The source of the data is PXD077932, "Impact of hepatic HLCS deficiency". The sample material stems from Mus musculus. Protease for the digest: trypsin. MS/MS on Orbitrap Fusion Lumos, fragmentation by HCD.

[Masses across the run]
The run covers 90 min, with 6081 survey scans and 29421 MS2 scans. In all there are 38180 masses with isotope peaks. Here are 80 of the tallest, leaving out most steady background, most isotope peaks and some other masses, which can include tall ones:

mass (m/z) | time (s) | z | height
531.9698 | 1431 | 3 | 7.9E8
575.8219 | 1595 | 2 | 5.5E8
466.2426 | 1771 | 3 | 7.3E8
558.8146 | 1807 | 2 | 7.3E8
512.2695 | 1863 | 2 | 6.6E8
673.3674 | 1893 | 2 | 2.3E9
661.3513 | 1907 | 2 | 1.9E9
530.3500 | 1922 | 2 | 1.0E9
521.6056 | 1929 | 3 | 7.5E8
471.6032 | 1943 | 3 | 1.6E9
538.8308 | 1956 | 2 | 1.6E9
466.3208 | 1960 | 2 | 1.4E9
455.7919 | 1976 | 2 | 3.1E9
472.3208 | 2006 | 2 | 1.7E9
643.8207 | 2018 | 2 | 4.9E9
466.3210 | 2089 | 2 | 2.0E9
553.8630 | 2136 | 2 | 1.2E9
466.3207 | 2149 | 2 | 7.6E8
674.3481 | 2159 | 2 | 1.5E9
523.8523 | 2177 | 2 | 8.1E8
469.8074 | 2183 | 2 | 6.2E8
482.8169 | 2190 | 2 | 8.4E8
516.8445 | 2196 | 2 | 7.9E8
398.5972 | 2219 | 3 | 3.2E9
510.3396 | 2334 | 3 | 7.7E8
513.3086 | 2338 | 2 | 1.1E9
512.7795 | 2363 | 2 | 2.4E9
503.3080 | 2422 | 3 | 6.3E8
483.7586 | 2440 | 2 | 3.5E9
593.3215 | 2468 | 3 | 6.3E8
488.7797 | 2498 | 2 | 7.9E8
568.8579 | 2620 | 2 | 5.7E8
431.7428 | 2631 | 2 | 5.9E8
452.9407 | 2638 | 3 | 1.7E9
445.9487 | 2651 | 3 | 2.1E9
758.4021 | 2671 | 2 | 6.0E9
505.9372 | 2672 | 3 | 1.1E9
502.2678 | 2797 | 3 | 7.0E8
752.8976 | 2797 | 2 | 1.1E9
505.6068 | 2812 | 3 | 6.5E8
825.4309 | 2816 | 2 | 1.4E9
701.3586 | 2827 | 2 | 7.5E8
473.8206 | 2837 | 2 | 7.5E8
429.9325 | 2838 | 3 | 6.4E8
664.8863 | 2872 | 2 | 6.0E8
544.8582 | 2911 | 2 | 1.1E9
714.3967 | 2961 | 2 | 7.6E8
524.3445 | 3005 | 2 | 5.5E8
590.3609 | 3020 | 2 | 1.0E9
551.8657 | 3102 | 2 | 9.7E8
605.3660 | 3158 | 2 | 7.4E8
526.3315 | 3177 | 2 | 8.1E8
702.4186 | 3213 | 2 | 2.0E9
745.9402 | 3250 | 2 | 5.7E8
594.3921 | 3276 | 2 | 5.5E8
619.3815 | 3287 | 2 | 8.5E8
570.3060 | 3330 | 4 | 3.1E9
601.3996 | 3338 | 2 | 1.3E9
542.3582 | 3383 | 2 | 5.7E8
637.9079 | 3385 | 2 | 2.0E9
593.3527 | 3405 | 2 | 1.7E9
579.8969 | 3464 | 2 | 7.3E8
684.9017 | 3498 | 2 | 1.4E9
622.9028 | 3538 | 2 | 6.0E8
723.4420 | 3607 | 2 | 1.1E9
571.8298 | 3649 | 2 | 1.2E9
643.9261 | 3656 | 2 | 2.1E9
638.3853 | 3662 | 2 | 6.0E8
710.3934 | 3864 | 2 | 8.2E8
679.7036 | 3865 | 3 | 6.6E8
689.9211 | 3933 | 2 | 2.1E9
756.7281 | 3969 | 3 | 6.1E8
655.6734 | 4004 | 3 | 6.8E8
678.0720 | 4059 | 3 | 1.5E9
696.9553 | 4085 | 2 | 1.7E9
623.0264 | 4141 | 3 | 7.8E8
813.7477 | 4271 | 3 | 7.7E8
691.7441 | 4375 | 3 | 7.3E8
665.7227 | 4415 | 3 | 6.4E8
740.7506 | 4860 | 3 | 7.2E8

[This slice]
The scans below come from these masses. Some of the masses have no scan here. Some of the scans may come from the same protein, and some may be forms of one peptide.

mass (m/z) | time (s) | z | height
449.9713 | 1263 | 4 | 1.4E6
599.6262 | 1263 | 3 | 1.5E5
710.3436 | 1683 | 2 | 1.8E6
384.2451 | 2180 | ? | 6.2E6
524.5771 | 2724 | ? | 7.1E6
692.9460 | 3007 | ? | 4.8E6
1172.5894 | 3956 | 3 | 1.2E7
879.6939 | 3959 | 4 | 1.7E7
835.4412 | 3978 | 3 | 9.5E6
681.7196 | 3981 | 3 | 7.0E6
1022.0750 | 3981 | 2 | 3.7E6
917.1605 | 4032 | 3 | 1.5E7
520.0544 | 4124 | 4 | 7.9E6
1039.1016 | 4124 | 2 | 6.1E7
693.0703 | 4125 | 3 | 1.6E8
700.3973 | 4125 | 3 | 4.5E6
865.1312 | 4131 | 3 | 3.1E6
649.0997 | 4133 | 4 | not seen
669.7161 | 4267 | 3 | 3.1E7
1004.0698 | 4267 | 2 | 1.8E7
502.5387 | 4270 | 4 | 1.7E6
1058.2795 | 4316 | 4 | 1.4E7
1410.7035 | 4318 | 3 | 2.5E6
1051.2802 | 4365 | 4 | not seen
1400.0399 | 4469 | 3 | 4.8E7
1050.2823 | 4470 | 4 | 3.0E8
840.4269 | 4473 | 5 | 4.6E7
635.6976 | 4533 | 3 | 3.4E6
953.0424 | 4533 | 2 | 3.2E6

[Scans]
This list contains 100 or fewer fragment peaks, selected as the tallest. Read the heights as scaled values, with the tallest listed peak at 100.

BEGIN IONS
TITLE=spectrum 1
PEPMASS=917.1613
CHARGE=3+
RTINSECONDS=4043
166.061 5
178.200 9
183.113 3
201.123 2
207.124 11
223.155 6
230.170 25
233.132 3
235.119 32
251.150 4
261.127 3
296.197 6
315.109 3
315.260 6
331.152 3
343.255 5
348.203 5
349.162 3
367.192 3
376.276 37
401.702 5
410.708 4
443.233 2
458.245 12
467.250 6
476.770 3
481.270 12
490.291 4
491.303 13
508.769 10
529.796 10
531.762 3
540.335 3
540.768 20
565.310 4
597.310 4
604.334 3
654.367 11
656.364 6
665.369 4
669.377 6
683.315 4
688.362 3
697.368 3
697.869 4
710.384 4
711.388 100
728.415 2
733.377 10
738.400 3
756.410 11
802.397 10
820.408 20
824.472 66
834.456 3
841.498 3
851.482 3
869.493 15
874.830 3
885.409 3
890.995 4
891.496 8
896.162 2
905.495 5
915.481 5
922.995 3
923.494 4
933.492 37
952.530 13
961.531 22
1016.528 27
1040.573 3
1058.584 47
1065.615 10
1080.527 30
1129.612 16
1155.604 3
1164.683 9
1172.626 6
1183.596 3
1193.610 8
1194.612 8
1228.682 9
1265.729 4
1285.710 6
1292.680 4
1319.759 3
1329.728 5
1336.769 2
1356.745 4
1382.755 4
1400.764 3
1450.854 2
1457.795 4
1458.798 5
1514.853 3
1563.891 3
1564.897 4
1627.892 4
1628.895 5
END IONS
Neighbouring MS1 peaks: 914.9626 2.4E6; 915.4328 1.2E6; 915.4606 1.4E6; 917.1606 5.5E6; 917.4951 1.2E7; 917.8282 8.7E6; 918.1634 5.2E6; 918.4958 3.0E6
Interpreted peaks: 376.276 y1 +K[TMT6plex], 491.303 y2 +D, 654.367 y3 +Y, 711.388 y4 +G, 824.472 y5 +I, 961.531 y6 +H, 481.270 y6^2, 1058.584 y7 +P, 529.796 y7^2, 1172.626 y8 +N, 1285.710 y9 +L, 1356.745 y10 +A, 1457.795 y11 +T, 343.255 b1 +[TMT6plex]-L, 490.291 b2 +M[Oxidation], 604.334 b3 +N, 733.377 b4 +E, 820.408 b5 +S, 933.492 b6 +L, 1080.527 b7 +M[Oxidation], 1193.610 b8 +L, 1292.680 b9 +V, 1040.573 y7-H2O, 1155.604 y8-NH3, 540.335 b3-CH4SO, 669.377 b4-CH4SO, 756.410 b5-CH4SO, 802.397 b5-H2O, 869.493 b6-CH4SO, 915.481 b6-H2O, 1016.528 b7-CH4SO, 1129.612 b8-CH4SO, 1228.682 b9-CH4SO, 1329.728 b10-CH4SO, 1400.764 b11-CH4SO, 1627.892 b13-CH4SO, 315.260 a1, 905.495 a6, 183.113 internal-SL-H2O, 201.123 internal-SL, 207.124 internal-PH-CO, 223.155 internal-HI-CO, 233.132 internal-LM[Oxidation]-CO, 235.119 internal-PH, 251.150 internal-HI, 261.127 internal-LM[Oxidation], 348.203 internal-PHI, 349.162 internal-NPH, 683.315 internal-PHIGYD, 230.170 intact tag, 1194.612 b8 13C, 1458.798 y11 13C, 1628.895 b13-CH4SO 13C
Best hit: [TMT6plex]-LM[Oxidation]NESLM[Oxidation]LVTALNPHIGYDK[TMT6plex], probability 99%
Source protein: Fumarate hydratase, mitochondrial (Fh, P97807)

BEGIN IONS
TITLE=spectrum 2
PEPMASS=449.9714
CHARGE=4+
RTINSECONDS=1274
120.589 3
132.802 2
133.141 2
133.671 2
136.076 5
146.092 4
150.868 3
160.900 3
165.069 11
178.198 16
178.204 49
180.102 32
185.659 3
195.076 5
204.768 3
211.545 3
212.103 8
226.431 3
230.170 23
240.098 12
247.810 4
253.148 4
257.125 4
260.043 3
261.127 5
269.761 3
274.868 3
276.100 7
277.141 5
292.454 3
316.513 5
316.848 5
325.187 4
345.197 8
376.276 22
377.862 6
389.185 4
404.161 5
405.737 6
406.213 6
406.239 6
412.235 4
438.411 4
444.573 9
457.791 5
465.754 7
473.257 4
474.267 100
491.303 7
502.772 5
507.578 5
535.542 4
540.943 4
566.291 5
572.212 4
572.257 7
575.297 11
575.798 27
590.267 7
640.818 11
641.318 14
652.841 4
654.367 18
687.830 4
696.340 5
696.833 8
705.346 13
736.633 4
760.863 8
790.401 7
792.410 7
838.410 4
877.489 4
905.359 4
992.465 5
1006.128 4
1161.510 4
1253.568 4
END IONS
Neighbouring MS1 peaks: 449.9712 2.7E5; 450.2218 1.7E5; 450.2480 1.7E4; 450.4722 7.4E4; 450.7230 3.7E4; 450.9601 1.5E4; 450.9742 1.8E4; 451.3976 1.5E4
Interpreted peaks: 376.276 y1 +K[TMT6plex], 491.303 y2 +D, 654.367 y3 +Y, 405.737 y4^2 +R, 474.267 y5^2 +H, 316.513 y5^3, 575.297 y7^2 +SD, 640.818 y8^2 +M, 261.127 b2 +IM[Oxidation], 389.185 b3 +Q, 572.257 b9^2, 465.754 y5-NH3^2, 566.291 y7-H2O^2, 696.340 y9-NH3^2, 325.187 b3-CH4SO, 404.161 internal-M[Oxidation]QQ, 136.076 imm Y, 230.170 intact tag, 316.848 y5^3 13C, 641.318 y8^2 13C
Best hit: IM[Oxidation]QQMSDHRYDK[TMT6plex], probability 99%
Source protein: N(G),N(G)-dimethylarginine dimethylaminohydrolase 1 (Ddah1, Q9CWS0)

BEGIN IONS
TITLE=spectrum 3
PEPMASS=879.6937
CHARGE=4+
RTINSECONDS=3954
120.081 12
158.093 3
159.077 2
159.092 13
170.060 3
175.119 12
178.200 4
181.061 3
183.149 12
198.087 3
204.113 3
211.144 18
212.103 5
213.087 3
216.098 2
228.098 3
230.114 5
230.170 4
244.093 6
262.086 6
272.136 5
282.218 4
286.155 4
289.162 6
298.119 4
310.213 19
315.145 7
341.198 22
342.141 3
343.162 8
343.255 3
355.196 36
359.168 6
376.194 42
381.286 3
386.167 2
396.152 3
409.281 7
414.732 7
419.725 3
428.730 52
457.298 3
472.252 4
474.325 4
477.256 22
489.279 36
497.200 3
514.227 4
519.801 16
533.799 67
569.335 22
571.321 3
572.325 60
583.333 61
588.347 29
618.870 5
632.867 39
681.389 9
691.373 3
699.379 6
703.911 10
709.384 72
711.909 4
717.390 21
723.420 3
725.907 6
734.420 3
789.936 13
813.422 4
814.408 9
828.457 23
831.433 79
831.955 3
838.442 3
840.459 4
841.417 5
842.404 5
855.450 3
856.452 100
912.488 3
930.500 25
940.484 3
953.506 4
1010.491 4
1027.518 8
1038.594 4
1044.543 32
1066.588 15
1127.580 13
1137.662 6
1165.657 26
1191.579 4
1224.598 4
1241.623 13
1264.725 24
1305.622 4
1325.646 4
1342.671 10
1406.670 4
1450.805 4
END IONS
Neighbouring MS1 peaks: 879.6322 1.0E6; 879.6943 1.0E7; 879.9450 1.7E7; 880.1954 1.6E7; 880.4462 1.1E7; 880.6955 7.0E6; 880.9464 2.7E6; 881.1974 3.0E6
Interpreted peaks: 175.119 y1 +R, 289.162 y2 +N, 376.194 y3 +S, 489.279 y4 +I, 588.347 y5 +V, 717.390 y6 +E, 831.433 y7 +N, 930.500 y8 +V, 1044.543 y9 +N, 1191.579 y10 +M[Oxidation], 1305.622 y11 +N, 1406.670 y12 +T, 343.255 b1 +[TMT6plex]-L, 457.298 b2 +N, 572.325 b3 +D, 709.384 b4 +H, 355.196 b4^2, 856.452 b5 +F, 428.730 b5^2, 953.506 b6 +P, 477.256 b6^2, 1066.588 b7 +L, 533.799 b7^2, 1165.657 b8 +V, 583.333 b8^2, 1264.725 b9 +V, 632.867 b9^2, 1450.805 b10 +W, 725.907 b10^2, 789.936 b11^2 +Q, 840.459 b12^2 +T, 912.488 b14^2 +GS, 158.093 y1-NH3, 272.136 y2-NH3, 359.168 y3-NH3, 472.252 y4-NH3, 571.321 y5-NH3, 699.379 y6-H2O, 813.422 y7-H2O, 814.408 y7-NH3, 1027.518 y9-NH3, 1127.580 y10-CH4SO, 1241.623 y11-CH4SO, 1342.671 y12-CH4SO, 691.373 b4-H2O, 838.442 b5-H2O, 419.725 b5-H2O^2, 831.955 b12-NH3^2, 681.389 a4, 828.457 a5, 1038.594 a7, 1137.662 a8, 159.077 internal-TG, 183.149 internal-PL-CO, 198.087 internal-TN-H2O, 211.144 internal-PL, 212.103 internal-QT-H2O, 216.098 internal-TN, 230.114 internal-QT, 244.093 internal-NE, 262.086 internal-NM[Oxidation], 286.155 internal-VW, 310.213 internal-PLV, 315.145 internal-WQ, 343.162 internal-VNE, 409.281 internal-PLVV, 723.420 internal-PLVVWQ, 120.081 imm F, 159.092 imm W, 230.170 intact tag
Best hit: [TMT6plex]-LNDHFPLVVWQTGSGTQTNM[Oxidation]NVNEVISNR, probability 99%
Source protein: Fumarate hydratase, mitochondrial (Fh, P97807)

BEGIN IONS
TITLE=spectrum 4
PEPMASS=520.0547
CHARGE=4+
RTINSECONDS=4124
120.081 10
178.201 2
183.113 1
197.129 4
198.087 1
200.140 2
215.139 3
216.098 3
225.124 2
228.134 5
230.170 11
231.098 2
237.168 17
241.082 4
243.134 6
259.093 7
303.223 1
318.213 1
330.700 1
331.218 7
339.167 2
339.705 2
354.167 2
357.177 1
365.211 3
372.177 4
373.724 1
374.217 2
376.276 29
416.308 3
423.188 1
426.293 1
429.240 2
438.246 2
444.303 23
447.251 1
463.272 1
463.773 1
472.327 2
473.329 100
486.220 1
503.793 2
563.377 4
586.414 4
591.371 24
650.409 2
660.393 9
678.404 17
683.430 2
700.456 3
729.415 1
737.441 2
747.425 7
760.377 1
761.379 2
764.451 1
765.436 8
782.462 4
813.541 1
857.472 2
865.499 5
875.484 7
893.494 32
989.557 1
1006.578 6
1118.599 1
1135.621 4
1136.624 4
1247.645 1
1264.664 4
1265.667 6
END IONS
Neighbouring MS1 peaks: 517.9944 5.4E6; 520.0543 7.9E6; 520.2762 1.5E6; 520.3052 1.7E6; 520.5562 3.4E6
Interpreted peaks: 376.276 y1 +K[TMT6plex], 473.329 y2 +P, 237.168 y2^2, 586.414 y3 +L, 700.456 y4 +N, 813.541 y5 +L, 331.218 b1 +[TMT6plex]-T, 444.303 b2 +L, 591.371 b3 +F, 678.404 b4 +S, 765.436 b5 +S, 893.494 b6 +Q, 1006.578 b7 +I, 1135.621 b8 +E, 1264.664 b9 +E, 683.430 y4-NH3, 426.293 b2-H2O, 660.393 b4-H2O, 747.425 b5-H2O, 875.484 b6-H2O, 989.557 b7-NH3, 1118.599 b8-NH3, 1247.645 b9-NH3, 303.223 a1, 416.308 a2, 563.377 a3, 650.409 a4, 737.441 a5, 865.499 a6, 198.087 internal-SQ-H2O, 200.140 internal-LN-CO, 215.139 internal-IE-CO, 216.098 internal-SQ, 225.124 internal-IE-H2O, 228.134 internal-LN, 231.098 internal-EE-CO, 241.082 internal-EE-H2O, 243.134 internal-IE, 259.093 internal-EE, 339.167 internal-ELN-H2O, 354.167 internal-IEE-H2O, 357.177 internal-ELN, 372.177 internal-IEE, 486.220 internal-EELN, 120.081 imm F, 230.170 intact tag, 1136.624 b8 13C, 1265.667 b9 13C
Best hit: [TMT6plex]-TLFSSQIEELNLPK[TMT6plex], probability 99%
Source protein: a variant or close relative of Serine protease inhibitor A3K (Serpina3k, P07759)

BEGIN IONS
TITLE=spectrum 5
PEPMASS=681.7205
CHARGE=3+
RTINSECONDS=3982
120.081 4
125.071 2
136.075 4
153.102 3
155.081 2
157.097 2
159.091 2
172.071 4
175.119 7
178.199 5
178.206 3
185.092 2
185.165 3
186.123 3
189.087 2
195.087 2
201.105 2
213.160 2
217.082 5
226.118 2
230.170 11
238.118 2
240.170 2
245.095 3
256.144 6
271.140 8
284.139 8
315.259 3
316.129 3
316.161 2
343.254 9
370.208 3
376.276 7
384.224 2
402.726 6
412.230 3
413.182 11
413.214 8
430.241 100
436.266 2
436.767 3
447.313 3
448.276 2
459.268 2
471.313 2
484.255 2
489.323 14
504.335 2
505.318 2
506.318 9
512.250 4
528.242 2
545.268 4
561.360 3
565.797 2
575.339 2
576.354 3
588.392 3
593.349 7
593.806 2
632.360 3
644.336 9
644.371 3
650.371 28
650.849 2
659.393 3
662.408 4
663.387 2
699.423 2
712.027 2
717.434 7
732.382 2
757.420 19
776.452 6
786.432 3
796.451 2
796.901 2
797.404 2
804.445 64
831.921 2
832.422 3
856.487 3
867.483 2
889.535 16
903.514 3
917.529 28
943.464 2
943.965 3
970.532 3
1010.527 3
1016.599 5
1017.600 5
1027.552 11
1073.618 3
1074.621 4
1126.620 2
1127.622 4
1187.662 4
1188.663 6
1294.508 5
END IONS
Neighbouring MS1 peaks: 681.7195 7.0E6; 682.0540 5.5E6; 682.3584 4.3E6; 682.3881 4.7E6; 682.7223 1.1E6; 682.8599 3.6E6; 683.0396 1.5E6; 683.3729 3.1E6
Interpreted peaks: 175.119 y1 +R, 430.241 y4 +PSA, 545.268 y5 +D, 644.336 y6 +V, 757.420 y7 +L, 856.487 y8 +V, 970.532 y9 +N, 1027.552 y10 +G, 1126.620 y11 +V, 343.254 b1 +[TMT6plex]-L, 506.318 b2 +Y, 593.349 b3 +S, 650.371 b4 +G, 804.445 b6 +PG, 917.529 b7 +I, 1016.599 b8 +V, 1073.618 b9 +G, 1187.662 b10 +N, 316.161 y3-NH3, 412.230 y4-H2O, 413.214 y4-NH3, 528.242 y5-NH3, 370.208 y7-H2O^2, 1010.527 y10-NH3, 575.339 b3-H2O, 632.360 b4-H2O, 786.432 b6-H2O, 315.259 a1, 776.452 a6, 889.535 a7, 155.081 internal-GP, 157.097 internal-VG, 172.071 internal-GN, 185.092 internal-PS, 185.165 internal-IV-CO, 213.160 internal-IV, 271.140 internal-VGN, 384.224 internal-IVGN, 136.075 imm Y, 230.170 intact tag, 1017.600 b8 13C, 1188.663 b10 13C
Best hit: [TMT6plex]-LYSGPGIVGNVLVDPSAR, probability 99%
Source protein: Mannose-1-phosphate guanylyltransferase catalytic subunit beta (Gmppb, Q8BTZ7)

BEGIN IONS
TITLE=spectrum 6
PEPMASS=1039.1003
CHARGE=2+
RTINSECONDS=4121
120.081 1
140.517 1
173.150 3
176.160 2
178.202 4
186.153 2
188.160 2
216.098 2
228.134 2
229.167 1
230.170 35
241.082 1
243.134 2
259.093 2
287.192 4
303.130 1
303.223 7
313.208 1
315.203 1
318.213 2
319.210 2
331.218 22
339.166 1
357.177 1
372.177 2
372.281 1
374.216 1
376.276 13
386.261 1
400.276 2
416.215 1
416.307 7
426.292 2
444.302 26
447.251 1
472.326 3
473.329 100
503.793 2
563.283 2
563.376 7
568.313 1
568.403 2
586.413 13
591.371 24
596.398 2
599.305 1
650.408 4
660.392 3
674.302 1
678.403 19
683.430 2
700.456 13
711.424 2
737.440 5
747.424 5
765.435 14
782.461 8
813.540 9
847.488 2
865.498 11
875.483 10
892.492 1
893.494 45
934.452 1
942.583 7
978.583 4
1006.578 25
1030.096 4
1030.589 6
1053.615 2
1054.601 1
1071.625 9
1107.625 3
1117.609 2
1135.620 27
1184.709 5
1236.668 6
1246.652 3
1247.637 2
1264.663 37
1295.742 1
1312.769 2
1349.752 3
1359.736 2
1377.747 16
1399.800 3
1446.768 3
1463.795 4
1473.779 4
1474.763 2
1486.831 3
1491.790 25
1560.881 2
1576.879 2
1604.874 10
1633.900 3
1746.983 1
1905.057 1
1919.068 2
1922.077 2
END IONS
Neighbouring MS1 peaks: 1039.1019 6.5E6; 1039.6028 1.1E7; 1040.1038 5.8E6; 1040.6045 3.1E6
Same neutral mass as scan 4, at another charge and at about the same time. Recurring here: that scan's b7, b8, b9, y1, y2, y3, y4 and y5.
Interpreted peaks: 376.276 y1 +K[TMT6plex], 473.329 y2 +P, 586.413 y3 +L, 700.456 y4 +N, 813.540 y5 +L, 942.583 y6 +E, 1071.625 y7 +E, 1184.709 y8 +I, 1312.769 y9 +Q, 1399.800 y10 +S, 1486.831 y11 +S, 1633.900 y12 +F, 1746.983 y13 +L, 331.218 b1 +[TMT6plex]-T, 444.302 b2 +L, 591.371 b3 +F, 678.403 b4 +S, 765.435 b5 +S, 893.494 b6 +Q, 1006.578 b7 +I, 1135.620 b8 +E, 1264.663 b9 +E, 1377.747 b10 +L, 1491.790 b11 +N, 1604.874 b12 +L, 568.403 y3-H2O, 683.430 y4-NH3, 1053.615 y7-H2O, 1054.601 y7-NH3, 1295.742 y9-NH3, 426.292 b2-H2O, 660.392 b4-H2O, 747.424 b5-H2O, 875.483 b6-H2O, 1117.609 b8-H2O, 1246.652 b9-H2O, 1247.637 b9-NH3, 1359.736 b10-H2O, 1473.779 b11-H2O, 1474.763 b11-NH3, 303.223 a1, 416.307 a2, 563.376 a3, 650.408 a4, 737.440 a5, 865.498 a6, 978.583 a7, 1107.625 a8, 1236.668 a9, 1349.752 a10, 1463.795 a11, 1576.879 a12, 1030.096 prec-H2O^2, 1030.589 prec-NH3^2, 216.098 internal-SQ, 228.134 internal-LN, 241.082 internal-EE-H2O, 243.134 internal-IE, 259.093 internal-EE, 303.130 internal-SSQ, 339.166 internal-ELN-H2O, 357.177 internal-ELN, 372.177 internal-IEE, 416.215 internal-SSQI, 120.081 imm F, 230.170 intact tag
Best hit: [TMT6plex]-TLFSSQIEELNLPK[TMT6plex], probability 99%
Source protein: a variant or close relative of Serine protease inhibitor A3K (Serpina3k, P07759)

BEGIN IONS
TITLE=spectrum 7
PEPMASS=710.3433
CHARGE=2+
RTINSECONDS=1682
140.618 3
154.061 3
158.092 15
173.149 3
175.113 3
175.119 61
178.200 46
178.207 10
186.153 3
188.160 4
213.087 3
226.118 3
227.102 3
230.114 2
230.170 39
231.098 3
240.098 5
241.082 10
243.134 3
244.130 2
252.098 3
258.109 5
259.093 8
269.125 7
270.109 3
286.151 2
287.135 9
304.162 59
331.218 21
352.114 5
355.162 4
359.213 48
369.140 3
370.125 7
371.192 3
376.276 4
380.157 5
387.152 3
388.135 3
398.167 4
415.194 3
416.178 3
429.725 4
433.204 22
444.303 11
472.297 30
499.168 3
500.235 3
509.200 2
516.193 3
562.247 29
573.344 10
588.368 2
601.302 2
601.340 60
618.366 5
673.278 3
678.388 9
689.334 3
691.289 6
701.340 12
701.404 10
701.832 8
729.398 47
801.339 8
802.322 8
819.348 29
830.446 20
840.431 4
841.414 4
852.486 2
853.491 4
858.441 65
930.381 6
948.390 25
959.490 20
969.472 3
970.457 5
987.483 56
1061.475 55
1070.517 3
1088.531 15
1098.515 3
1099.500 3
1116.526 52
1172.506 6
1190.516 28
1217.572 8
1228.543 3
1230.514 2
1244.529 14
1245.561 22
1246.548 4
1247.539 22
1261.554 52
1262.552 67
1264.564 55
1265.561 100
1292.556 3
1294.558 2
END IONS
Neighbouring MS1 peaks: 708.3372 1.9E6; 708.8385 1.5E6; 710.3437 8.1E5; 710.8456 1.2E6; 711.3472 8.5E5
Interpreted peaks: 175.119 y1 +R, 304.162 y2 +E, 433.204 y3 +E, 562.247 y4 +E, 691.289 y5 +E, 819.348 y6 +Q, 948.390 y7 +E, 1061.475 y8 +L, 359.213 b1 +[TMT6plex]-E, 472.297 b2 +L, 601.340 b3 +E, 729.398 b4 +Q, 858.441 b5 +E, 987.483 b6 +E, 1116.526 b7 +E, 1245.561 b8 +E, 158.092 y1-NH3, 286.151 y2-H2O, 287.135 y2-NH3, 415.194 y3-H2O, 416.178 y3-NH3, 673.278 y5-H2O, 801.339 y6-H2O, 802.322 y6-NH3, 930.381 y7-H2O, 840.431 b5-H2O, 841.414 b5-NH3, 969.472 b6-H2O, 970.457 b6-NH3, 1098.515 b7-H2O, 1099.500 b7-NH3, 1228.543 b8-NH3, 331.218 a1, 444.303 a2, 573.344 a3, 701.404 a4, 830.446 a5, 959.490 a6, 1088.531 a7, 1217.572 a8, 701.340 prec-H2O^2, 701.832 prec-NH3^2, 230.114 internal-EQ-CO, 231.098 internal-EE-CO, 240.098 internal-EQ-H2O, 241.082 internal-EE-H2O, 243.134 internal-LE, 258.109 internal-EQ, 259.093 internal-EE, 369.140 internal-EQE-H2O, 370.125 internal-EEE-H2O, 371.192 internal-LEQ, 387.152 internal-EQE, 388.135 internal-EEE, 500.235 internal-LEQE, 516.193 internal-EQEE, 230.170 intact tag
Best hit: [TMT6plex]-ELEQEEEER, probability 99%
Source protein: Histone acetyltransferase p300 (Ep300, B2RWS6) (or a close relative)

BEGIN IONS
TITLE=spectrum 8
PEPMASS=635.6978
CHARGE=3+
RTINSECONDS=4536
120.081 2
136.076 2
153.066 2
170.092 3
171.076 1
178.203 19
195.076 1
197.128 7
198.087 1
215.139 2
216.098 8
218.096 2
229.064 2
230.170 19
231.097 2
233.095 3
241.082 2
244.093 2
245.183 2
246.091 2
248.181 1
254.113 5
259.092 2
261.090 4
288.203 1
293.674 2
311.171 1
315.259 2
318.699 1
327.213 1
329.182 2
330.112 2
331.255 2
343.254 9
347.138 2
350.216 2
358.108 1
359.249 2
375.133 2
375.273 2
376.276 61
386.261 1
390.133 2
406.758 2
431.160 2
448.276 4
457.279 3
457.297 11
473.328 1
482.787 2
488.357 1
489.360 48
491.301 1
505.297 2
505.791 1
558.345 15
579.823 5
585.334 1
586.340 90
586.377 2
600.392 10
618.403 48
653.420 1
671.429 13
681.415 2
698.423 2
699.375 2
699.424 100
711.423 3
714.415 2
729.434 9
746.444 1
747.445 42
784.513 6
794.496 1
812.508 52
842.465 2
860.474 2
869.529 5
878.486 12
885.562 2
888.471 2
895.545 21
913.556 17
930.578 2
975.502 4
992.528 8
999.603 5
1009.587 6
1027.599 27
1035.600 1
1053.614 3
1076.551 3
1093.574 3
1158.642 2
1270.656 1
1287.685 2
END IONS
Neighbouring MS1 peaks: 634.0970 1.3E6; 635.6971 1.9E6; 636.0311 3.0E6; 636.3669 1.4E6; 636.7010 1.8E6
Interpreted peaks: 376.276 y1 +K[TMT6plex], 489.360 y2 +L, 245.183 y2^2, 618.403 y3 +E, 747.445 y4 +E, 878.486 y5 +M, 992.528 y6 +N, 1093.574 y7 +T, 343.254 b1 +[TMT6plex]-L, 457.297 b2 +N, 586.340 b3 +E, 699.424 b4 +L, 812.508 b5 +L, 913.556 b6 +T, 1027.599 b7 +N, 1158.642 b8 +M, 1287.685 b9 +E, 359.249 y1-NH3, 600.392 y3-H2O, 729.434 y4-H2O, 860.474 y5-H2O, 975.502 y6-NH3, 1076.551 y7-NH3, 681.415 b4-H2O, 794.496 b5-H2O, 895.545 b6-H2O, 1009.587 b7-H2O, 1270.656 b9-NH3, 315.259 a1, 558.345 a3, 671.429 a4, 784.513 a5, 885.562 a6, 999.603 a7, 197.128 internal-LT-H2O, 198.087 internal-TN-H2O, 215.139 internal-LT, 216.098 internal-TN, 218.096 internal-NM-CO, 231.097 internal-EE-CO, 233.095 internal-ME-CO, 241.082 internal-EE-H2O, 244.093 internal-NE, 246.091 internal-NM, 259.092 internal-EE, 261.090 internal-ME, 311.171 internal-LTN-H2O, 329.182 internal-LTN, 347.138 internal-TNM, 375.133 internal-NME, 390.133 internal-MEE, 230.170 intact tag
Best hit: [TMT6plex]-LNELLTNMEELK[TMT6plex], probability 99%
Source protein: Regulator of microtubule dynamics protein 2 (Rmdn2, Q8BSE0)

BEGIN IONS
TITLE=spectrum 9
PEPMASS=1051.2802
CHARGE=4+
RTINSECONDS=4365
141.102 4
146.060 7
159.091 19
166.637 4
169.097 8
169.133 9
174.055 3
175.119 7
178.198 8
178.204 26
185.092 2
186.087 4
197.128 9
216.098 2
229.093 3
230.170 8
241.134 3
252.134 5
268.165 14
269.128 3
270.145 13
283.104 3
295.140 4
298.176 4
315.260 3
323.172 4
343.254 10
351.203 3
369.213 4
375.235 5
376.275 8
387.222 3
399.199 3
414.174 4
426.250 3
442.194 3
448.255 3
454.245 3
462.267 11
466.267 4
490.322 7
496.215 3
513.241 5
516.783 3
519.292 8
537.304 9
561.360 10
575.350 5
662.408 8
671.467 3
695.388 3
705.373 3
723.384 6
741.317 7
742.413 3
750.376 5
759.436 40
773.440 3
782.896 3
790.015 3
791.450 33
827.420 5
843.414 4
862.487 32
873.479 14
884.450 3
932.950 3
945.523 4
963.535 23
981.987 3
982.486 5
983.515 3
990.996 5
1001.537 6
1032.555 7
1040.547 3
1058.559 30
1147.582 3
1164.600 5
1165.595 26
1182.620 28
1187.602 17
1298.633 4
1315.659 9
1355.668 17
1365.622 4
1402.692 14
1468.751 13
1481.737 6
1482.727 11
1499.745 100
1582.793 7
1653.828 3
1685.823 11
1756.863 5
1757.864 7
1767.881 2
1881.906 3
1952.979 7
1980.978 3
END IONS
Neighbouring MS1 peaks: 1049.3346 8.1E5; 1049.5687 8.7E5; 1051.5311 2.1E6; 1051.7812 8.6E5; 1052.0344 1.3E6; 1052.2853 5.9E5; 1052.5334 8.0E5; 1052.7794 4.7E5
Interpreted peaks: 175.119 y1 +R, 375.235 y3 +SI, 462.267 y4 +S, 575.350 y5 +L, 759.436 y7 +PS, 873.479 y8 +N, 1001.537 y9 +Q, 1058.559 y10 +G, 1187.602 y11 +E, 1315.659 y12 +Q, 1402.692 y13 +S, 1499.745 y14 +P, 750.376 y14^2, 1685.823 y15 +W, 843.414 y15^2, 1756.863 y16 +A, 1952.979 y18 +PV, 343.254 b1 +[TMT6plex]-L, 490.322 b2 +F, 561.360 b3 +A, 662.408 b4 +T, 791.450 b5 +E, 862.487 b6 +A, 963.535 b7 +T, 1165.595 b9 +SD, 1355.668 b10 +W[Trp->Kynurenin], 1468.751 b11 +L, 1582.793 b12 +N, 1653.828 b13 +A, 1767.881 b14 +N, 1881.906 b15 +N, 1980.978 b16 +V, 742.413 y7-NH3, 1040.547 y10-H2O, 1298.633 y12-NH3, 1481.737 y14-H2O, 1482.727 y14-NH3, 773.440 b5-H2O, 945.523 b7-H2O, 1032.555 b8-H2O, 1147.582 b9-H2O, 315.260 a1, 141.102 internal-PA-CO, 169.097 internal-PA, 169.133 internal-VP-CO, 185.092 internal-PS, 186.087 internal-NA, 197.128 internal-VP, 216.098 internal-SQ, 229.093 internal-NN, 252.134 internal-PAT-H2O, 268.165 internal-VPA, 270.145 internal-PAT, 298.176 internal-TPV, 369.213 internal-VPAT, 399.199 internal-ANNV, 414.174 internal-NANN, 442.194 internal-PSQE, 454.245 internal-PVAW, 466.267 internal-PATPV, 537.304 internal-PATPVA, 159.091 imm W, 230.170 intact tag, 1757.864 y16 13C
Best hit: [TMT6plex]-LFATEATSDW[Trp->Kynurenin]LNANNVPATPVAWPSQEGQNPSLSSIR, probability 90%
Source protein: Carbamoyl-phosphate synthase [ammonia], mitochondrial (Cps1, Q8C196)

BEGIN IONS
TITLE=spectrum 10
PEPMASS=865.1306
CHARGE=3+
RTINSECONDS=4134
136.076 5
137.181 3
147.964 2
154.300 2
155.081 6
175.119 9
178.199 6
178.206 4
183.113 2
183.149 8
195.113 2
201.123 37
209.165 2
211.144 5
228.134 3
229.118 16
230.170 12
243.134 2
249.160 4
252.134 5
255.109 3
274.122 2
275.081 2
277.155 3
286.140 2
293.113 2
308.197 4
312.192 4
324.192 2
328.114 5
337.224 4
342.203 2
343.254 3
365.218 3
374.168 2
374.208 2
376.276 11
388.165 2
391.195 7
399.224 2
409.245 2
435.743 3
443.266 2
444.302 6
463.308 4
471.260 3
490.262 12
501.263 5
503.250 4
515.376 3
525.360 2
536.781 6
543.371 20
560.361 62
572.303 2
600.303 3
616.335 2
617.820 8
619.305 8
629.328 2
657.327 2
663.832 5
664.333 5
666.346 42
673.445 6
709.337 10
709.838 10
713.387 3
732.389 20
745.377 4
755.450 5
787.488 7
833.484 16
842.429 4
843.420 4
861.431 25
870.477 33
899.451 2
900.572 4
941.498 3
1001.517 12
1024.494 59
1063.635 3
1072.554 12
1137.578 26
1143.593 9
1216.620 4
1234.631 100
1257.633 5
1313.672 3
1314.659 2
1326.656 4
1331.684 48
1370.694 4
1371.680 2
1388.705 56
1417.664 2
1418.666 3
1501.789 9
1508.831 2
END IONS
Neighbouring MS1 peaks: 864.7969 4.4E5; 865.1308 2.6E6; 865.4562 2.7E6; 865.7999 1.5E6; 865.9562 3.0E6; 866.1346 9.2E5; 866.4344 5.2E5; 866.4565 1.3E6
Interpreted peaks: 376.276 y1 +K[TMT6plex], 463.308 y2 +S, 560.361 y3 +P, 673.445 y4 +I, 337.224 y4^2, 787.488 y5 +N, 900.572 y6 +L, 1063.635 y7 +Y, 343.254 b1 +[TMT6plex]-L, 444.302 b2 +T, 543.371 b3 +V, 755.450 b5 +PD, 870.477 b6 +D, 1001.517 b7 +M, 1072.554 b8 +A, 1143.593 b9 +A, 1257.633 b10 +N, 1417.664 b11 +C[Carbamidomethyl], 525.360 b3-H2O, 515.376 a3, 274.122 internal-MAA, 328.114 internal-PDD, 388.165 internal-NC[Carbamidomethyl]I, 391.195 internal-YLN, 136.076 imm Y, 230.170 intact tag, 1418.666 b11 13C
Best hit: [TMT6plex]-LTVPDDMAANC[Carbamidomethyl]IYLNIPSK[TMT6plex], probability 99%
Source protein: N(G),N(G)-dimethylarginine dimethylaminohydrolase 1 (Ddah1, Q9CWS0)

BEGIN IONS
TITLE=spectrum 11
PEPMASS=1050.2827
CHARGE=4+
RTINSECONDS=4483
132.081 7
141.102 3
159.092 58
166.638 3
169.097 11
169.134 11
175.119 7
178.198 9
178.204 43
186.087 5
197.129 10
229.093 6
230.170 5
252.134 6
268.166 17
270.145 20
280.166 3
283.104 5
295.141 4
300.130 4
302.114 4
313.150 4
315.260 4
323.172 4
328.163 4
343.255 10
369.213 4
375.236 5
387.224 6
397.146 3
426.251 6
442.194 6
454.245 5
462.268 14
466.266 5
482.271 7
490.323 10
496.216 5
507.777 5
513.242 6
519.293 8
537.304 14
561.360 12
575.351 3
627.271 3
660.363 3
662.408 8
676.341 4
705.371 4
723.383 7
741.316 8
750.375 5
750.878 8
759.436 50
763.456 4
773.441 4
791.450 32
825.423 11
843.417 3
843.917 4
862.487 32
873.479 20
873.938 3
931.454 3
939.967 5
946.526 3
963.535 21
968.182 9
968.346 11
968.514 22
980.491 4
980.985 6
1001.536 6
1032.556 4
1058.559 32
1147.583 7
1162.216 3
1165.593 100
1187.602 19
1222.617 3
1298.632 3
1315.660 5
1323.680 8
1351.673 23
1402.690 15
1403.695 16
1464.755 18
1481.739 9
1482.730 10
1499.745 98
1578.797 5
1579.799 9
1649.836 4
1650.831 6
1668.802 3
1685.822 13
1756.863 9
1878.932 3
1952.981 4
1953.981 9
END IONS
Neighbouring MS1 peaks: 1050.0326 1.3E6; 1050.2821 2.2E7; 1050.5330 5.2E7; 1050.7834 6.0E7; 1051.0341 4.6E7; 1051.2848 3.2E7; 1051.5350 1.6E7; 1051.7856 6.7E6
Compared with scan 9, this peptide measures about 3.99 Da lighter. The peaks in common include scan 9's y12, y13, y14, y14^2, y15, y15^2, y16 and y18. Shifted by that mass: that scan's b10 to 1351.673, b11 to 1464.755, b12 to 1578.797, b13 to 1649.836.
Interpreted peaks: 175.119 y1 +R, 375.236 y3 +SI, 462.268 y4 +S, 575.351 y5 +L, 759.436 y7 +PS, 873.479 y8 +N, 1001.536 y9 +Q, 1058.559 y10 +G, 1187.602 y11 +E, 1315.660 y12 +Q, 1402.690 y13 +S, 1499.745 y14 +P, 750.375 y14^2, 1685.822 y15 +W, 843.417 y15^2, 1756.863 y16 +A, 1952.981 y18 +PV, 1668.802 y31^2, 343.255 b1 +[TMT6plex]-L, 490.323 b2 +F, 561.360 b3 +A, 662.408 b4 +T, 791.450 b5 +E, 862.487 b6 +A, 963.535 b7 +T, 1165.593 b9 +SD, 1351.673 b10 +W, 1464.755 b11 +L, 1578.797 b12 +N, 1649.836 b13 +A, 1298.632 y12-NH3, 1481.739 y14-H2O, 1482.730 y14-NH3, 773.441 b5-H2O, 1032.556 b8-H2O, 1147.583 b9-H2O, 315.260 a1, 763.456 a5, 1323.680 a10, 141.102 internal-PA-CO, 169.097 internal-PA, 169.134 internal-VP-CO, 186.087 internal-NA, 197.129 internal-VP, 229.093 internal-NN, 252.134 internal-PAT-H2O, 268.166 internal-VPA, 270.145 internal-PAT, 295.141 internal-PSQ-H2O, 300.130 internal-NAN, 302.114 internal-DW, 313.150 internal-PSQ, 328.163 internal-NNV, 369.213 internal-VPAT, 442.194 internal-PSQE, 454.245 internal-PVAW, 466.266 internal-PATPV, 537.304 internal-PATPVA, 627.271 internal-PSQEGQ, 159.092 imm W, 230.170 intact tag, 750.878 y14^2 13C, 843.917 y15^2 13C, 1403.695 y13 13C, 1650.831 b13 13C
Best hit: [TMT6plex]-LFATEATSDWLNANNVPATPVAWPSQEGQNPSLSSIR, probability 99%
Source protein: Carbamoyl-phosphate synthase [ammonia], mitochondrial (Cps1, Q8C196)

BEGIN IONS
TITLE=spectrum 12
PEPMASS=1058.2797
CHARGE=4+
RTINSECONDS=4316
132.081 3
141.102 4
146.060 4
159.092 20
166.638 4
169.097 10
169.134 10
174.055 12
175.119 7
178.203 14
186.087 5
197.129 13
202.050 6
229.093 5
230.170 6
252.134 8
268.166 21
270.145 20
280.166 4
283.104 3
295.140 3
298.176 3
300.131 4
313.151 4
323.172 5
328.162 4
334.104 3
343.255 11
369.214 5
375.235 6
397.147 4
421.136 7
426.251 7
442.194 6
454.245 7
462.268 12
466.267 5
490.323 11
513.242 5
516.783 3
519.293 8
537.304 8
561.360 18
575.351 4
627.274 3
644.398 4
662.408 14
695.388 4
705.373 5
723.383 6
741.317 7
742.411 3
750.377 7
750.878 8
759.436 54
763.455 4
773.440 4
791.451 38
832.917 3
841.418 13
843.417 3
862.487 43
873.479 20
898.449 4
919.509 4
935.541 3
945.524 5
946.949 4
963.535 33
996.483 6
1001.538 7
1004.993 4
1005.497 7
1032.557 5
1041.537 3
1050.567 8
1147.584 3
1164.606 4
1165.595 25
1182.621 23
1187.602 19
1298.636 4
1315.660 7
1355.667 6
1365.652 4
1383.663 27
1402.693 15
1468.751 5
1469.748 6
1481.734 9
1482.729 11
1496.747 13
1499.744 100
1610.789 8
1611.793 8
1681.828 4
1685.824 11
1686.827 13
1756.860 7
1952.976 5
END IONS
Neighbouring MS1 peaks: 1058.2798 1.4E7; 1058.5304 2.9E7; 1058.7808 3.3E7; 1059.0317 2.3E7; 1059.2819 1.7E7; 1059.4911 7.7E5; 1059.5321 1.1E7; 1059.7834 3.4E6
Compared with scan 11, this peptide measures about 31.99 Da heavier. Recurring here: that scan's y12, y13, y14, y14^2, y15, y15^2, y16 and y18. Shifted by that mass: scan 11's b10 to 1383.663, b11 to 1496.747, b12 to 1610.789, b13 to 1681.828.
Interpreted peaks: 175.119 y1 +R, 375.235 y3 +SI, 462.268 y4 +S, 575.351 y5 +L, 759.436 y7 +PS, 873.479 y8 +N, 1001.538 y9 +Q, 1187.602 y11 +EG, 1315.660 y12 +Q, 1402.693 y13 +S, 1499.744 y14 +P, 750.377 y14^2, 1685.824 y15 +W, 843.417 y15^2, 1756.860 y16 +A, 1952.976 y18 +PV, 343.255 b1 +[TMT6plex]-L, 490.323 b2 +F, 561.360 b3 +A, 662.408 b4 +T, 791.451 b5 +E, 862.487 b6 +A, 963.535 b7 +T, 1050.567 b8 +S, 1165.595 b9 +D, 1383.663 b10 +W[Dioxidation], 1496.747 b11 +L, 1610.789 b12 +N, 1681.828 b13 +A, 742.411 y7-NH3, 1041.537 y10-NH3, 1298.636 y12-NH3, 1481.734 y14-H2O, 1482.729 y14-NH3, 644.398 b4-H2O, 773.440 b5-H2O, 945.524 b7-H2O, 1032.557 b8-H2O, 1147.584 b9-H2O, 1365.652 b10-H2O, 763.455 a5, 935.541 a7, 1355.667 a10, 1468.751 a11, 141.102 internal-PA-CO, 169.097 internal-PA, 169.134 internal-VP-CO, 186.087 internal-NA, 197.129 internal-VP, 229.093 internal-NN, 252.134 internal-PAT-H2O, 268.166 internal-VPA, 270.145 internal-PAT, 280.166 internal-TPV-H2O, 295.140 internal-PSQ-H2O, 298.176 internal-TPV, 300.131 internal-NAN, 313.151 internal-PSQ, 328.162 internal-NNV, 334.104 internal-DW[Dioxidation], 369.214 internal-VPAT, 421.136 internal-SDW[Dioxidation], 442.194 internal-PSQE, 454.245 internal-PVAW, 466.267 internal-PATPV, 537.304 internal-PATPVA, 627.274 internal-PSQEGQ, 159.092 imm W, 230.170 intact tag, 750.878 y14^2 13C, 1469.748 a11 13C, 1611.793 b12 13C, 1686.827 y15 13C
Best hit: [TMT6plex]-LFATEATSDW[Dioxidation]LNANNVPATPVAWPSQEGQNPSLSSIR, probability 90%
Source protein: Carbamoyl-phosphate synthase [ammonia], mitochondrial (Cps1, Q8C196)

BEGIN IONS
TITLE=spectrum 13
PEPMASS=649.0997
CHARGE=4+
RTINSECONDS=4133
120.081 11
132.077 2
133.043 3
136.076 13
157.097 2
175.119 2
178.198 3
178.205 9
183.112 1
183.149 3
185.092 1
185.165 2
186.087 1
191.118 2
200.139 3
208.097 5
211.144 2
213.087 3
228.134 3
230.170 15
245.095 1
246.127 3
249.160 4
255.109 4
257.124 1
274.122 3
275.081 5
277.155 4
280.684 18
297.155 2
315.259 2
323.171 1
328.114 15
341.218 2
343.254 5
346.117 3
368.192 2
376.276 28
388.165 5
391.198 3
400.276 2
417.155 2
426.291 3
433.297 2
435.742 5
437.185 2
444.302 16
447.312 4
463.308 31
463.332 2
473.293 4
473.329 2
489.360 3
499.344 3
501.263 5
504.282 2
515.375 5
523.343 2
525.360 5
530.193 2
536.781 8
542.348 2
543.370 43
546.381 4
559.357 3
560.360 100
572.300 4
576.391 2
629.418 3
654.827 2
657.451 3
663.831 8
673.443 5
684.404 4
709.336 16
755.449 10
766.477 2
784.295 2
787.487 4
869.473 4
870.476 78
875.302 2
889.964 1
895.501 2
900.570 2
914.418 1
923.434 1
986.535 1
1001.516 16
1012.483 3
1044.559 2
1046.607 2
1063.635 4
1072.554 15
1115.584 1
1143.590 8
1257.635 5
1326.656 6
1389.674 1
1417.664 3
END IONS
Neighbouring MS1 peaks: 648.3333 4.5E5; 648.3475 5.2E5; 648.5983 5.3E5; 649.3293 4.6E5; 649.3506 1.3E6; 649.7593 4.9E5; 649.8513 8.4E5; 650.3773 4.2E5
Same neutral mass as scan 10, in a different charge state and at about the same time. The peaks in common include scan 10's b11, y1, y2, y3, y4, y5, y6 and y7.
Interpreted peaks: 376.276 y1 +K[TMT6plex], 463.308 y2 +S, 560.360 y3 +P, 280.684 y3^2, 673.443 y4 +I, 787.487 y5 +N, 900.570 y6 +L, 1063.635 y7 +Y, 343.254 b1 +[TMT6plex]-L, 444.302 b2 +T, 543.370 b3 +V, 755.449 b5 +PD, 870.476 b6 +D, 1001.516 b7 +M, 1072.554 b8 +A, 1143.590 b9 +A, 1257.635 b10 +N, 1417.664 b11 +C[Carbamidomethyl], 542.348 y3-H2O, 1046.607 y7-NH3, 426.291 b2-H2O, 525.360 b3-H2O, 315.259 a1, 515.375 a3, 1044.559 a8, 1389.674 a11, 157.097 internal-PS-CO, 183.149 internal-IP-CO, 185.092 internal-PS, 186.087 internal-AN, 200.139 internal-LN-CO, 211.144 internal-IP, 213.087 internal-PD, 228.134 internal-LN, 246.127 internal-C[Carbamidomethyl]I-CO, 249.160 internal-IY-CO, 257.124 internal-AAN, 274.122 internal-C[Carbamidomethyl]I, 275.081 internal-NC[Carbamidomethyl], 277.155 internal-IY, 328.114 internal-PDD, 341.218 internal-LNI, 346.117 internal-ANC[Carbamidomethyl], 388.165 internal-NC[Carbamidomethyl]I, 391.198 internal-YLN, 417.155 internal-AANC[Carbamidomethyl], 437.185 internal-C[Carbamidomethyl]IY, 504.282 internal-IYLN, 530.193 internal-PDDMA, 133.043 imm C(cam), 136.076 imm Y, 230.170 intact tag
Best hit: [TMT6plex]-LTVPDDMAANC[Carbamidomethyl]IYLNIPSK[TMT6plex], probability 99%
Source protein: N(G),N(G)-dimethylarginine dimethylaminohydrolase 1 (Ddah1, Q9CWS0)

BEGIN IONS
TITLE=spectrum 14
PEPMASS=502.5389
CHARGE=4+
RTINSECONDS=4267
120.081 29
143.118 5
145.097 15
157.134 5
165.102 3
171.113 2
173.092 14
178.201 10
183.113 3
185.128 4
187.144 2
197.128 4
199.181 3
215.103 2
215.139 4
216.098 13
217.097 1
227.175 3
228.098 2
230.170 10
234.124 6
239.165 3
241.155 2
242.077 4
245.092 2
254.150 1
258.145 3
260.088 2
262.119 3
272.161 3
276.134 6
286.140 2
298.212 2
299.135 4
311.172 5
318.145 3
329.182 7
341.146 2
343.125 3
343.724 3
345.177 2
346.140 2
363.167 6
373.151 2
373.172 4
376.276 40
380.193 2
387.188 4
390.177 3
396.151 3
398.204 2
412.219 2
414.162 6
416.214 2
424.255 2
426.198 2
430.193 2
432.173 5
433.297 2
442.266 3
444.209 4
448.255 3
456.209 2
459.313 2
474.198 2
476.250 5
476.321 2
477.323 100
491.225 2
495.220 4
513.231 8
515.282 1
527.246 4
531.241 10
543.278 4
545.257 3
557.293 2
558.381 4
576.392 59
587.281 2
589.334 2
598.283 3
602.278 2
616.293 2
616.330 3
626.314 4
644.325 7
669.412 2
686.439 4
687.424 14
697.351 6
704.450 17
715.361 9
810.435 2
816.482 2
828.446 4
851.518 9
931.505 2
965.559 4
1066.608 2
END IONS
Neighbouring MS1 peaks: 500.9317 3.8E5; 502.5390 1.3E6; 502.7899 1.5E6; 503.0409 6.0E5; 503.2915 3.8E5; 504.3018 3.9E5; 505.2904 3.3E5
Interpreted peaks: 376.276 y1 +K[TMT6plex], 477.323 y2 +T, 239.165 y2^2, 576.392 y3 +V, 704.450 y4 +Q, 851.518 y5 +F, 965.559 y6 +N, 1066.608 y7 +T, 173.092 b2 +TA, 272.161 b3 +V, 387.188 b4 +D, 531.241 b6 +SG, 644.325 b7 +I, 715.361 b8 +A, 828.446 b9 +L, 459.313 y2-H2O, 558.381 y3-H2O, 686.439 y4-H2O, 687.424 y4-NH3, 343.724 y4-H2O^2, 254.150 b3-H2O, 456.209 b5-H2O, 513.231 b6-H2O, 626.314 b7-H2O, 697.351 b8-H2O, 810.435 b9-H2O, 145.097 a2, 616.330 a7, 143.118 internal-AV-CO, 157.134 internal-IA-CO, 171.113 internal-AV, 185.128 internal-IA, 187.144 internal-LT-CO, 197.128 internal-LT-H2O, 199.181 internal-LL-CO, 215.103 internal-VD, 215.139 internal-LT, 216.098 internal-TN, 227.175 internal-LL, 234.124 internal-NF-CO, 242.077 internal-DSG-H2O, 258.145 internal-SGI, 260.088 internal-DSG, 262.119 internal-NF, 276.134 internal-FQ, 286.140 internal-AVD, 298.212 internal-IAL, 311.172 internal-LTN-H2O, 329.182 internal-LTN, 363.167 internal-TNF, 373.172 internal-AVDS, 390.177 internal-NFQ, 442.266 internal-LLTN, 476.250 internal-LTNF, 491.225 internal-TNFQ, 120.081 imm F, 230.170 intact tag
Best hit: TAVDSGIALLTNFQVTK[TMT6plex], probability 99%
Source protein: Carbamoyl-phosphate synthase [ammonia], mitochondrial (Cps1, Q8C196)

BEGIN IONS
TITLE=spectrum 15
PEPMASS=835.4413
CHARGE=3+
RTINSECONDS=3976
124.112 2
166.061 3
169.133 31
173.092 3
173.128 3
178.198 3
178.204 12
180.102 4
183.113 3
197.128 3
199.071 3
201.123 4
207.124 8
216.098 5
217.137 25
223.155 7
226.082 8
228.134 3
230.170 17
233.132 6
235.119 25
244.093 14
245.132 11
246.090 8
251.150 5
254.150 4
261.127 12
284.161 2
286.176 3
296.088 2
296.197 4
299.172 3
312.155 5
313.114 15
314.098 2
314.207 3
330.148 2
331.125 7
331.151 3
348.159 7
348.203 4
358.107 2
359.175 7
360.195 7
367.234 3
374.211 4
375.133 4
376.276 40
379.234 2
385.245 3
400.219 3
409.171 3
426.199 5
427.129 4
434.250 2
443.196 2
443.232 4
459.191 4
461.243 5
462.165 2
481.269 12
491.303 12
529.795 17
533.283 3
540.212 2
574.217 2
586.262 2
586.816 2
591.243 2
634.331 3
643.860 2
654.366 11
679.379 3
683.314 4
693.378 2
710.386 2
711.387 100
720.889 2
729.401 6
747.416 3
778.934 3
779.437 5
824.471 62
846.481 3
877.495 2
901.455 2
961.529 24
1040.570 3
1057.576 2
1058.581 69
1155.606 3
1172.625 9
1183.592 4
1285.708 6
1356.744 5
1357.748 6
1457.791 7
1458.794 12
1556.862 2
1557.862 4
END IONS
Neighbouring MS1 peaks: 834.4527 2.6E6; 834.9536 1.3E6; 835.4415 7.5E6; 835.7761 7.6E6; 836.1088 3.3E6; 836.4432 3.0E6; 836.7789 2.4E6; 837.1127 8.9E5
Compared with scan 1, this peptide measures about 245.16 Da lighter. Recurring here: that scan's y6, y6^2, y7, y7^2, y8, y9, y10 and y11.
Interpreted peaks: 376.276 y1 +K[TMT6plex], 491.303 y2 +D, 654.366 y3 +Y, 711.387 y4 +G, 824.471 y5 +I, 961.529 y6 +H, 481.269 y6^2, 1058.581 y7 +P, 529.795 y7^2, 1172.625 y8 +N, 586.816 y8^2, 1285.708 y9 +L, 1356.744 y10 +A, 1457.791 y11 +T, 729.401 y11^2, 1556.862 y12 +V, 778.934 y12^2, 261.127 b2 +LM[Oxidation], 591.243 b5 +NES, 693.378 y4-H2O, 1040.570 y7-H2O, 1155.606 y8-NH3, 720.889 y11-NH3^2, 197.128 b2-CH4SO, 574.217 b5-NH3, 233.132 a2, 173.092 internal-TA, 173.128 internal-SL-CO, 183.113 internal-SL-H2O, 201.123 internal-SL, 207.124 internal-PH-CO, 216.098 internal-NE-CO, 217.137 internal-LM-CO, 223.155 internal-HI-CO, 226.082 internal-NE-H2O, 228.134 internal-LN, 235.119 internal-PH, 244.093 internal-NE, 245.132 internal-LM, 251.150 internal-HI, 286.176 internal-TAL, 296.197 internal-LVT-H2O, 299.172 internal-ALN, 313.114 internal-NES-H2O, 314.207 internal-LVT, 331.125 internal-NES, 348.203 internal-PHI, 385.245 internal-LVTA, 400.219 internal-TALN, 683.314 internal-PHIGYD, 230.170 intact tag, 779.437 y12^2 13C, 1357.748 y10 13C, 1458.794 y11 13C, 1557.862 y12 13C
Best hit: LM[Oxidation]NESLMLVTALNPHIGYDK[TMT6plex], probability 70% or LMNESLM[Oxidation]LVTALNPHIGYDK[TMT6plex], probability 25%
Source protein: Fumarate hydratase, mitochondrial (Fh, P97807)

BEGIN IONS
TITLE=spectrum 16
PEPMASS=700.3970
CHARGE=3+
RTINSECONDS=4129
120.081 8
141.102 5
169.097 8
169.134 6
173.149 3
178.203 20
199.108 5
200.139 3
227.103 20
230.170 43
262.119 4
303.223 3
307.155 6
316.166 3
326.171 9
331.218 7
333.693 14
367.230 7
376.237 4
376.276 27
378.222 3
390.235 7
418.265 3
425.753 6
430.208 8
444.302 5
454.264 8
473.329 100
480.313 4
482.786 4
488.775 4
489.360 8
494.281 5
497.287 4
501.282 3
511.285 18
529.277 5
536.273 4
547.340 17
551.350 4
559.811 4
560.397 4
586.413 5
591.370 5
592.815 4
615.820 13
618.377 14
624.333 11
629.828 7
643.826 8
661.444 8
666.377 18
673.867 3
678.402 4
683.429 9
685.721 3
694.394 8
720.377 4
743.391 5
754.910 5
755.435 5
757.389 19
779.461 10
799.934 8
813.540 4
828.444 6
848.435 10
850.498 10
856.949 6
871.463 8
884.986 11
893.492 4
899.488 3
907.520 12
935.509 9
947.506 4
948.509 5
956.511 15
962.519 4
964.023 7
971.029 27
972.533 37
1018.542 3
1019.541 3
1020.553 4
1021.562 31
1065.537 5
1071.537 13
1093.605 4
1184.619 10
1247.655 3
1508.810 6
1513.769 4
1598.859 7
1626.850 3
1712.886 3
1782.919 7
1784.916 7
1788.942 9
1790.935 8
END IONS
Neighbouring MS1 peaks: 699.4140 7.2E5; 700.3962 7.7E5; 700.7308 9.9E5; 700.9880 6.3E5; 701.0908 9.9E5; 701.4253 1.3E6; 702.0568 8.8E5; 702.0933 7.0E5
Relative to scan 4, this peptide measures about 21.98 Da heavier. Recurring here: scan 4's b2, b3, b4, b6, y1, y2, y3 and y5.
Interpreted peaks: 376.276 y1 +K[TMT6plex], 473.329 y2 +P, 586.413 y3 +L, 813.540 y5 +LN, 482.786 y6^2 +E[Cation:Na], 1093.605 y7 +E, 1508.810 y11, 754.910 y11^2, 828.444 y12^2 +F, 884.986 y13^2 +L, 331.218 b1 +[TMT6plex]-T, 444.302 b2 +L, 591.370 b3 +F, 678.402 b4 +S, 893.492 b6 +SQ, 1513.769 b11, 1626.850 b12 +L, 683.429 y4-NH3, 303.223 a1, 1598.859 a12, 694.394 prec-H2O^3, 120.081 imm F, 230.170 intact tag
Best hit: [TMT6plex]-TLFSSQIEELNLPK[TMT6plex] plus a sodium ion in place of a proton (+21.982 Da), site not determined, probability 90%
Source protein: a variant or close relative of Serine protease inhibitor A3K (Serpina3k, P07759)

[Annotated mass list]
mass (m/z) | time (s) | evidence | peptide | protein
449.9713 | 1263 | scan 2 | IM[Oxidation]QQMSDHRYDK[TMT6plex] | Ddah1
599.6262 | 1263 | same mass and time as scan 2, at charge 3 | IM[Oxidation]QQMSDHRYDK[TMT6plex] | Ddah1
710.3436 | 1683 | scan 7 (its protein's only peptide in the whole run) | [TMT6plex]-ELEQEEEER | Ep300 (or a close relative) (rests on one peptide)
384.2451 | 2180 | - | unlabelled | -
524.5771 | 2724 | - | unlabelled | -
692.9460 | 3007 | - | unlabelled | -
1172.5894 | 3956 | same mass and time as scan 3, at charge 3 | [TMT6plex]-LNDHFPLVVWQTGSGTQTNM[Oxidation]NVNEVISNR | Fh
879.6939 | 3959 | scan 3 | [TMT6plex]-LNDHFPLVVWQTGSGTQTNM[Oxidation]NVNEVISNR | Fh
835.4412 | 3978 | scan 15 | LM[Oxidation]NESLMLVTALNPHIGYDK[TMT6plex] (site uncertain) | Fh
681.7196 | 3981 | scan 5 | [TMT6plex]-LYSGPGIVGNVLVDPSAR | Gmppb
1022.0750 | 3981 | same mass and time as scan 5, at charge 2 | [TMT6plex]-LYSGPGIVGNVLVDPSAR | Gmppb
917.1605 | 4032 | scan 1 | [TMT6plex]-LM[Oxidation]NESLM[Oxidation]LVTALNPHIGYDK[TMT6plex] | Fh
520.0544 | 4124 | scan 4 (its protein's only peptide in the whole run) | [TMT6plex]-TLFSSQIEELNLPK[TMT6plex] | a variant or close relative of Serpina3k (rests on one peptide)
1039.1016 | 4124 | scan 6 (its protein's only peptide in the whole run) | [TMT6plex]-TLFSSQIEELNLPK[TMT6plex] | a variant or close relative of Serpina3k (rests on one peptide)
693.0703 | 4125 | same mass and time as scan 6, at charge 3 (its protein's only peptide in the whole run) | [TMT6plex]-TLFSSQIEELNLPK[TMT6plex] | a variant or close relative of Serpina3k (rests on one peptide)
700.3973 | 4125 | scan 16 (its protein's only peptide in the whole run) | [TMT6plex]-TLFSSQIEELNLPK[TMT6plex], carrying a sodium ion in place of a proton (+21.982 Da) at an undetermined site | a variant or close relative of Serpina3k (rests on one peptide)
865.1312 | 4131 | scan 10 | [TMT6plex]-LTVPDDMAANC[Carbamidomethyl]IYLNIPSK[TMT6plex] | Ddah1
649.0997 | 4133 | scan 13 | [TMT6plex]-LTVPDDMAANC[Carbamidomethyl]IYLNIPSK[TMT6plex] | Ddah1
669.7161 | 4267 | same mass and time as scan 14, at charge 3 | TAVDSGIALLTNFQVTK[TMT6plex] | Cps1
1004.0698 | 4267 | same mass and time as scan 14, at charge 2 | TAVDSGIALLTNFQVTK[TMT6plex] | Cps1
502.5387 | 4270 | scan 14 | TAVDSGIALLTNFQVTK[TMT6plex] | Cps1
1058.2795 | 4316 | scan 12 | [TMT6plex]-LFATEATSDW[Dioxidation]LNANNVPATPVAWPSQEGQNPSLSSIR | Cps1
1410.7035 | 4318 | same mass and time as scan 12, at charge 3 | [TMT6plex]-LFATEATSDW[Dioxidation]LNANNVPATPVAWPSQEGQNPSLSSIR | Cps1
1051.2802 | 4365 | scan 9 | [TMT6plex]-LFATEATSDW[Trp->Kynurenin]LNANNVPATPVAWPSQEGQNPSLSSIR | Cps1
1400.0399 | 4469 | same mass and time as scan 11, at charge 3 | [TMT6plex]-LFATEATSDWLNANNVPATPVAWPSQEGQNPSLSSIR | Cps1
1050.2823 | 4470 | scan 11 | [TMT6plex]-LFATEATSDWLNANNVPATPVAWPSQEGQNPSLSSIR | Cps1
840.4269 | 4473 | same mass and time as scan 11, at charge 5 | [TMT6plex]-LFATEATSDWLNANNVPATPVAWPSQEGQNPSLSSIR | Cps1
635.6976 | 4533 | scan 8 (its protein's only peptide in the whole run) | [TMT6plex]-LNELLTNMEELK[TMT6plex] | Rmdn2 (rests on one peptide)
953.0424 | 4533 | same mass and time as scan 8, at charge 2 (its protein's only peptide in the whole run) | [TMT6plex]-LNELLTNMEELK[TMT6plex] | Rmdn2 (rests on one peptide)

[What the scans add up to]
- Scans 1, 3 and 15: 2 peptides of Fumarate hydratase, mitochondrial (Fh, P97807). These scans cover residues 129-157 and 445-464 of its 507 residues.
- Scans 2, 10 and 13: 2 peptides of N(G),N(G)-dimethylarginine dimethylaminohydrolase 1 (Ddah1, Q9CWS0). These scans cover residues 200-230 of its 285 residues.
- Scans 9, 11, 12 and 14: 2 peptides of Carbamoyl-phosphate synthase [ammonia], mitochondrial (Cps1, Q8C196). These scans cover residues 1388-1424 and 1455-1471 of its 1500 residues.